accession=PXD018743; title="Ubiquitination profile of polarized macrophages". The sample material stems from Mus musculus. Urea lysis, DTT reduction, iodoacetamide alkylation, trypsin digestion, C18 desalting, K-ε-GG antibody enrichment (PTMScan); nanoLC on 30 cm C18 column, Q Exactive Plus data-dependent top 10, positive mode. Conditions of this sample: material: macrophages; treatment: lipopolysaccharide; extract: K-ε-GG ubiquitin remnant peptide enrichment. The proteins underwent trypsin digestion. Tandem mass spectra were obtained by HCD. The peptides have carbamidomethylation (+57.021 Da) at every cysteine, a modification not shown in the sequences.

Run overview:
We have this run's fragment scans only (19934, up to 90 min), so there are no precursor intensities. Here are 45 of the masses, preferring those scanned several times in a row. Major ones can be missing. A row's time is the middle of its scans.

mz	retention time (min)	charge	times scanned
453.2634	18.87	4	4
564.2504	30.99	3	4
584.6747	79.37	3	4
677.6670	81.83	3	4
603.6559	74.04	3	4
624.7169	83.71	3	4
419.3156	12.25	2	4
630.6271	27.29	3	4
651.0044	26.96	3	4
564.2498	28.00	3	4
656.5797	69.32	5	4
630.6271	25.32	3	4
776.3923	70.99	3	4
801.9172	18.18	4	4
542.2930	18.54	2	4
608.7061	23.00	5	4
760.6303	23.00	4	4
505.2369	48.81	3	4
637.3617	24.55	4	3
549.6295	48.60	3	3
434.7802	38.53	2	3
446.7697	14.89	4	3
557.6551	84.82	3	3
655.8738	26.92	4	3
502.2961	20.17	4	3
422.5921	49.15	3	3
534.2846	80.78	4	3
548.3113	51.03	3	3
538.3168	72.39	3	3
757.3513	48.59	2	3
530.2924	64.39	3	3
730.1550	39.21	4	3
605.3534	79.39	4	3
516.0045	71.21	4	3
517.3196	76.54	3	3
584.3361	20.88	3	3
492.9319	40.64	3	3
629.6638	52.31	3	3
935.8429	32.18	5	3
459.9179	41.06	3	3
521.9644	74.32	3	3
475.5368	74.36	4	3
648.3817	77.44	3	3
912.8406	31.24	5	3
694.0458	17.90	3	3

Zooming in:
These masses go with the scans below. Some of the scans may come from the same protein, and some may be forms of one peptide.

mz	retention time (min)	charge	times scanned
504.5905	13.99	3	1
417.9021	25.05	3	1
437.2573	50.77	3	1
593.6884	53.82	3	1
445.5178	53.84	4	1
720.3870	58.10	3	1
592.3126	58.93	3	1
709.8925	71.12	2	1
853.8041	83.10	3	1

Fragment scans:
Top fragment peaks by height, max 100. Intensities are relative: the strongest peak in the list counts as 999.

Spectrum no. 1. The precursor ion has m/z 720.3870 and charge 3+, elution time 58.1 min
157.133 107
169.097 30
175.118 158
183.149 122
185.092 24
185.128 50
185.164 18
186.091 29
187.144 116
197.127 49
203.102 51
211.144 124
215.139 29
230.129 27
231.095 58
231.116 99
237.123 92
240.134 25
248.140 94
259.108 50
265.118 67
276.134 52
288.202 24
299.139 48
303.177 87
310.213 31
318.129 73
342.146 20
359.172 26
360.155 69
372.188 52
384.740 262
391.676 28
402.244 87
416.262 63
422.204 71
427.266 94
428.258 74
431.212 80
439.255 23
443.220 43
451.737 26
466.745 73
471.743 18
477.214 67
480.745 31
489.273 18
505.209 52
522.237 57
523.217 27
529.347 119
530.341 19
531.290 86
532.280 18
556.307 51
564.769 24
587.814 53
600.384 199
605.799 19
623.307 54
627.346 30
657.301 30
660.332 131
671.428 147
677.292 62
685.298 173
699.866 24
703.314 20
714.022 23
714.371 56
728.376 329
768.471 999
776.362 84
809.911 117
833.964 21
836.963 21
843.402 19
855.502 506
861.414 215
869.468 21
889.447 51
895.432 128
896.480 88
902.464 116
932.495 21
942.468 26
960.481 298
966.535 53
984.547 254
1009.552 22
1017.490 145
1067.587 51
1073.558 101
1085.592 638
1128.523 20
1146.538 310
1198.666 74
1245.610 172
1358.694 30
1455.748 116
Explained peaks: 157.133 a2 | 169.097 internal-PA | 175.118 y1 | 185.092 internal-SP | 185.128 b2 | 187.144 internal-IT-CO | 197.127 internal-IT-H2O | 215.139 internal-IT | 240.134 internal-PAA | 288.202 y2 | 318.129 internal-TES | 372.188 internal-K[+114.0429]E | 384.740 y7^2+ | 416.262 y3 | 422.204 b7-H2O^2+ | 427.266 b3 | 428.258 y8^2+ | 431.212 b7^2+ | 471.743 b8-H2O^2+ | 480.745 b8^2+ | 529.347 y4 | 556.307 b4 | 587.814 b10^2+ | 600.384 y5 | 627.346 b5 | 671.428 y6 | 714.371 b6 | 768.471 y7 | 843.402 b7-H2O | 855.502 y8 | 861.414 b7 | 896.480 b8-CH4SO | 942.468 b8-H2O | 960.481 b8 | 966.535 y9-H2O | 984.547 y9 | 1067.587 y10-H2O | 1073.558 b9 | 1085.592 y10 | 1198.666 y11
Interpretation: ALK[+114.0429]EASM[+15.9949]VITESPAALQLR selected as M+1
Probability correct: 0.99

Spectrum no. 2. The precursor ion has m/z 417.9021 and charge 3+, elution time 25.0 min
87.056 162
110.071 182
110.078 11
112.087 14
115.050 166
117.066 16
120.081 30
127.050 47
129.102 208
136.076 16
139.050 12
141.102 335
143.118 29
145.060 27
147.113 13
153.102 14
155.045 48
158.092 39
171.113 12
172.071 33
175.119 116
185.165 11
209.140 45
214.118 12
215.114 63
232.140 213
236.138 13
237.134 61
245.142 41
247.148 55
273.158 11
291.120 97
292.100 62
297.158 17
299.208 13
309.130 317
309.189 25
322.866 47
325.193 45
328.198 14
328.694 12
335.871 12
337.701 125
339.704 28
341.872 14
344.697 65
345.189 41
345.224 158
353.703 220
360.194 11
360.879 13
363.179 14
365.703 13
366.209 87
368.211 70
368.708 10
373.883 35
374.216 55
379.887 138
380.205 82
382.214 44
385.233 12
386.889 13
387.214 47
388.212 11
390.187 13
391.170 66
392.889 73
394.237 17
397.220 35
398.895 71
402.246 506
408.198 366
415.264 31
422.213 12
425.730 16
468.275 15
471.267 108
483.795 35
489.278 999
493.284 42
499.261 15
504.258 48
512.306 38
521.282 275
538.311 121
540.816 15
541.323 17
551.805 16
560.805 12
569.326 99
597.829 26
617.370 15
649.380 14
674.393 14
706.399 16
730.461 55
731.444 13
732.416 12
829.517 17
Explained peaks: 87.056 immonium N | 110.071 immonium H | 112.087 immonium R-NH3 | 117.066 internal-SG-CO | 127.050 internal-SG-H2O | 143.118 internal-GL-CO | 145.060 internal-SG | 155.045 b2-NH3 | 158.092 y1-NH3 | 171.113 internal-GL | 172.071 b2 | 175.119 y1 | 209.140 internal-HV-CO | 215.114 y2-NH3 | 232.140 y2 | 236.138 y5-H2O^2+ | 237.134 internal-HV | 245.142 y5^2+ | 291.120 b3-H2O | 292.100 b3-NH3 | 309.130 b3 | 328.198 y3-NH3 | 345.224 y3 | 360.879 y9^3+ | 366.209 y6^2+ | 380.205 a4 | 382.214 b6^2+ | 390.187 b4-H2O | 391.170 b4-NH3 | 398.895 y10^3+ | 402.246 y4 | 408.198 b4 | 425.730 b7^2+ | 471.267 y5-H2O | 489.278 y5 | 504.258 b5-NH3 | 521.282 b5 | 540.816 y9^2+ | 541.323 y9^2+ 13C
Interpretation: GNHVLK[+114.0429]SGLGR
Probability correct: 0.99

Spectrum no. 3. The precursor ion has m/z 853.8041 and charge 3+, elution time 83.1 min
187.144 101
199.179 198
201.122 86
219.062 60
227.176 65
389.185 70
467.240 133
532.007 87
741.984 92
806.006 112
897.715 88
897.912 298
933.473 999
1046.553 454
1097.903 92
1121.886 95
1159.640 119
Explained peaks: 187.144 y3^2+ | 199.179 a2 | 201.122 internal-SL | 227.176 b2 | 467.240 y8^2+ | 933.473 y8 | 1046.553 y9 | 1159.640 y10
Interpretation: ILQGGAK[+114.0429]GPGLFFILPCTDSLIK
Probability correct: 0.60

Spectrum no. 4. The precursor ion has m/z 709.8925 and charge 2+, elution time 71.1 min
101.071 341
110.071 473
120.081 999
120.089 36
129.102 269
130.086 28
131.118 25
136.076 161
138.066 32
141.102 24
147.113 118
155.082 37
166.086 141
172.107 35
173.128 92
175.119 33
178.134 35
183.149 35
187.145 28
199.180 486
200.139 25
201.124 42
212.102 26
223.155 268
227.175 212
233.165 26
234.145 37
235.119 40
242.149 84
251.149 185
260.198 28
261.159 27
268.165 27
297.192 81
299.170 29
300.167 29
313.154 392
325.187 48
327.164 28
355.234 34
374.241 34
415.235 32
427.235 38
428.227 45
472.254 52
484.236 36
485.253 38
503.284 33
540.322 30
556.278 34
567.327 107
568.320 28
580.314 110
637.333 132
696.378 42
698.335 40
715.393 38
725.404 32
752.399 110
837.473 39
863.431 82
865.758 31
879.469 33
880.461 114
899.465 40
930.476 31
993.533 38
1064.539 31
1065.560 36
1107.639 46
Explained peaks: 101.071 immonium Q | 120.081 immonium F | 166.086 y1 | 199.180 a2 | 212.102 internal-GPG | 227.175 b2 | 268.165 internal-PGL | 299.170 internal-LQG | 313.154 y2 | 325.187 internal-GPGL | 355.234 b3 | 415.235 internal-PGLF | 428.227 internal-GGAK[+114.0429] | 580.314 y5 | 637.333 y6 | 879.469 y7
Interpretation: ILQGGAK[+114.0429]GPGLFF
Probability correct: 0.99

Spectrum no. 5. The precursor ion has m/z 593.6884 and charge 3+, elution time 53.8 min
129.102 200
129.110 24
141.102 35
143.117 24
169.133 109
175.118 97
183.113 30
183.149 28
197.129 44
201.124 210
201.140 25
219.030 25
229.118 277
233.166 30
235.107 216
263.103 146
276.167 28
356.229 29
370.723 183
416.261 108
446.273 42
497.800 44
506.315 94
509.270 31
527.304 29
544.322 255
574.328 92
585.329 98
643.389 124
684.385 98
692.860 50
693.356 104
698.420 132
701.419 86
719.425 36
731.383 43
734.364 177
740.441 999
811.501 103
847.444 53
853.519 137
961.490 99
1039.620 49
Explained peaks: 169.133 internal-PV-CO | 175.118 y1 | 197.129 internal-PV | 201.124 a2 | 229.118 b2 | 356.229 internal-K[+114.0429]L | 370.723 y6^2+ | 416.261 y3 | 527.304 y4-NH3 | 544.322 y4 | 585.329 b5 | 643.389 y5 | 684.385 b6 | 719.425 y11^2+ | 740.441 y6 | 853.519 y7 | 1039.620 b8
Interpretation: VEIKDVK[+114.0429]LPVQLQR
Probability correct: 0.98

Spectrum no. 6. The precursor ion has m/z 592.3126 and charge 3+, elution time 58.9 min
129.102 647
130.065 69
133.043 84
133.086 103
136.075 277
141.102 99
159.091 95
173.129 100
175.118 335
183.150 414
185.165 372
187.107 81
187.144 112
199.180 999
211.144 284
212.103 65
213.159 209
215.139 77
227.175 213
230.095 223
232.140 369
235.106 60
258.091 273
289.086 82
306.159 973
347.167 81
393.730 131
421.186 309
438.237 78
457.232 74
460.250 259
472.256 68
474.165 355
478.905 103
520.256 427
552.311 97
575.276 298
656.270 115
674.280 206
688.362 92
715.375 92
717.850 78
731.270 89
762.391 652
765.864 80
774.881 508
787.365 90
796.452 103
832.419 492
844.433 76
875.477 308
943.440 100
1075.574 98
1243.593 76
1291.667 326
Explained peaks: 133.043 immonium C(cam) | 175.118 y1 | 183.150 internal-LP-CO | 199.180 a2 | 211.144 internal-LP | 227.175 b2 | 230.095 internal-PC-CO | 258.091 internal-PC | 306.159 y2 | 421.186 y3 | 438.237 y6^2+ | 474.165 internal-PCTD | 520.256 y4 | 674.280 internal-PCTDSL | 762.391 y5 | 774.881 y12^2+ | 787.365 b7 | 875.477 y6 | 1291.667 y10
Interpretation: ILPCTDSLIK[+114.0429]VDMR
Probability correct: 0.99

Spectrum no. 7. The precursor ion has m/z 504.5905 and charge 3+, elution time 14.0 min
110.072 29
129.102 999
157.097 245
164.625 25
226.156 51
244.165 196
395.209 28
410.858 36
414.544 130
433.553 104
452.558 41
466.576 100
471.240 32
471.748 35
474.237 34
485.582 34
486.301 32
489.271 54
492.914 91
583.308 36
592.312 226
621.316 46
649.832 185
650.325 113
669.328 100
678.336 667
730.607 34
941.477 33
Explained peaks: 110.072 immonium H | 129.102 a2 | 157.097 b2 | 226.156 y2-H2O | 244.165 y2 | 433.553 y11^3+ | 452.558 y12^3+ | 471.240 y9^2+ | 485.582 y13^3+ | 486.301 y4 | 583.308 y10-H2O^2+ | 592.312 y10^2+ | 649.832 y11^2+ | 669.328 y12-H2O^2+ | 678.336 y12^2+ | 941.477 y9
Interpretation: GVGDK[+114.0429]GSSSHNKPK
Probability correct: 0.90

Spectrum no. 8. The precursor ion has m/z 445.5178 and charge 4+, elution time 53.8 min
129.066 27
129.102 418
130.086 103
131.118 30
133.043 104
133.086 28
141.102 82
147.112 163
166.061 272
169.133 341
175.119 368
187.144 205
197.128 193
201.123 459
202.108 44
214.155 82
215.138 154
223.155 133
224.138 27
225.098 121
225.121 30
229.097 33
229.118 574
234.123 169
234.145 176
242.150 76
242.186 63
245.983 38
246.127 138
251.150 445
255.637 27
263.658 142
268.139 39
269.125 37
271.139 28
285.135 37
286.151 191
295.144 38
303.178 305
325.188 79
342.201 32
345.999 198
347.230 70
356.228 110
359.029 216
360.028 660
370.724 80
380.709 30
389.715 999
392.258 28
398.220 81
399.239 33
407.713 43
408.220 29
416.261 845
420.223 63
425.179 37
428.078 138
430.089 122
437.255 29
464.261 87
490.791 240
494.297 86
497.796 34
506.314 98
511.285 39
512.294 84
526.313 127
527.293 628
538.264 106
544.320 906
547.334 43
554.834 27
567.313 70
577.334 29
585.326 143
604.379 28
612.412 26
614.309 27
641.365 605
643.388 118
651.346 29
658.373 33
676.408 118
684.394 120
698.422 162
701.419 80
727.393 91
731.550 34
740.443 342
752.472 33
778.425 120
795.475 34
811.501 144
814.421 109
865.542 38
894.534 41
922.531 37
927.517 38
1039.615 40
Same neutral mass as scan 5, at another charge and at about the same time. Shared peaks include that scan's b6, b8, y1, y3, y4, y5, y6 and y6^2+.
Explained peaks: 175.119 y1 | 201.123 a2 | 229.118 b2 | 286.151 y2-NH3 | 303.178 y2 | 325.188 internal-PVQ | 342.201 b3 | 370.724 y6^2+ | 399.239 y3-NH3 | 416.261 y3 | 437.255 y10^3+ | 526.313 y4-H2O | 527.293 y4-NH3 | 544.320 y4 | 567.313 b5-H2O | 585.326 b5 | 643.388 y5 | 684.394 b6 | 740.443 y6 | 1039.615 b8
Interpretation: VEIKDVK[+114.0429]LPVQLQR
Probability correct: 0.99
Probably co-isolated: IHFFLSK (2+, m/z 446.26): 147.112 y1 | 234.145 y2 | 251.150 b2 | 347.230 y3 | 398.220 b3 | 494.297 y4 | 641.365 y5 | 658.373 b5 | 778.425 y6

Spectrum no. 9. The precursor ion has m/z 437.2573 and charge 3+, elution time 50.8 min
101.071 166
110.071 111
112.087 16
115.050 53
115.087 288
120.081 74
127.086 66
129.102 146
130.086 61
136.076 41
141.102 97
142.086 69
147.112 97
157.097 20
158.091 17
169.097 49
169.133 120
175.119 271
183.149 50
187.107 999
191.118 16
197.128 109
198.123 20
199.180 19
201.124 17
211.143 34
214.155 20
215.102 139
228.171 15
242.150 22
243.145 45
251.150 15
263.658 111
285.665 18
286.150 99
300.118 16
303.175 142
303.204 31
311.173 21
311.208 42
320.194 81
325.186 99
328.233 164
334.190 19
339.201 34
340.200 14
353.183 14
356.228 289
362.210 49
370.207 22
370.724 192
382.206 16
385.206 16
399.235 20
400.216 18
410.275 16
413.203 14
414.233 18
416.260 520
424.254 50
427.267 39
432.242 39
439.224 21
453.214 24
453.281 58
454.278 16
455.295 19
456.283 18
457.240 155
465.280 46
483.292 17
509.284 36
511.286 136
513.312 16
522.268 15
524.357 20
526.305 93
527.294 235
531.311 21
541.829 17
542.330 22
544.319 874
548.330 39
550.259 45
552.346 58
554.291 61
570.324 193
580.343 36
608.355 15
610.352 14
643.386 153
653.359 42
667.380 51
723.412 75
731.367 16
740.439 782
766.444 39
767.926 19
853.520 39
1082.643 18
Compared with scan 8, this peptide measures about 469.29 Da lighter. The peaks in common include that scan's y1, y2, y3, y4, y5, y6 and y6^2+. Shifted by that mass: that scan's b6 to 215.102 (b2 here), b8 to 570.324 (b4 here).
Explained peaks: 101.071 immonium Q | 112.087 immonium R-NH3 | 158.091 y1-NH3 | 169.133 internal-PV-CO | 175.119 y1 | 183.149 internal-LP-CO | 187.107 a2 | 197.128 internal-PV | 211.143 internal-LP | 214.155 internal-QL-CO | 215.102 b2 | 242.150 internal-QL | 285.665 b4^2+ | 286.150 y2-NH3 | 303.175 y2 | 325.186 b5-H2O^2+ | 328.233 internal-K[+114.0429]L-CO | 334.190 b5^2+ | 356.228 internal-K[+114.0429]L | 362.210 y6-NH3^2+ | 370.207 internal-QLQ | 370.724 y6^2+ | 399.235 y3-NH3 | 416.260 y3 | 427.267 y7^2+ | 439.224 b3-H2O | 453.281 internal-K[+114.0429]LP | 455.295 internal-VK[+114.0429]L | 457.240 b3 | 526.305 y4-H2O | 527.294 y4-NH3 | 542.330 a4 | 544.319 y4 | 548.330 y8^2+ | 552.346 internal-VK[+114.0429]LP | 570.324 b4 | 643.386 y5 | 667.380 b5 | 723.412 y6-NH3 | 740.439 y6 | 766.444 b6 | 853.520 y7
Interpretation: DVK[+114.0429]LPVQLQR
Probability correct: 0.99

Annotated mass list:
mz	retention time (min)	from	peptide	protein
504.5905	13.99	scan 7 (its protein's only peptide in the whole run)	GVGDK[+114.0429]GSSSHNKPK	Cyld (rests on one peptide)
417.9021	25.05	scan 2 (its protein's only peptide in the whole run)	GNHVLK[+114.0429]SGLGR	Nip7 (rests on one peptide)
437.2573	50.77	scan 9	DVK[+114.0429]LPVQLQR	Stom
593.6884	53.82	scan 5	VEIKDVK[+114.0429]LPVQLQR	Stom
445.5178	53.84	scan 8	VEIKDVK[+114.0429]LPVQLQR	Stom
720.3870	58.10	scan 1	ALK[+114.0429]EASM[+15.9949]VITESPAALQLR selected as M+1	Stom
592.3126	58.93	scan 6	ILPCTDSLIK[+114.0429]VDMR	Stom
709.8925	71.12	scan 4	ILQGGAK[+114.0429]GPGLFF	Stom
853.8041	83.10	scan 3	ILQGGAK[+114.0429]GPGLFFILPCTDSLIK (uncertain)	Stom, if the peptide is right

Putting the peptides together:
- Scans 1, 4, 5, 6, 8 and 9: 5 peptides of Stomatin (Stom, P54116). These scans cover residues 71-97, 192-205 and 233-251 of its 284 residues. Scan 3 may belong here too.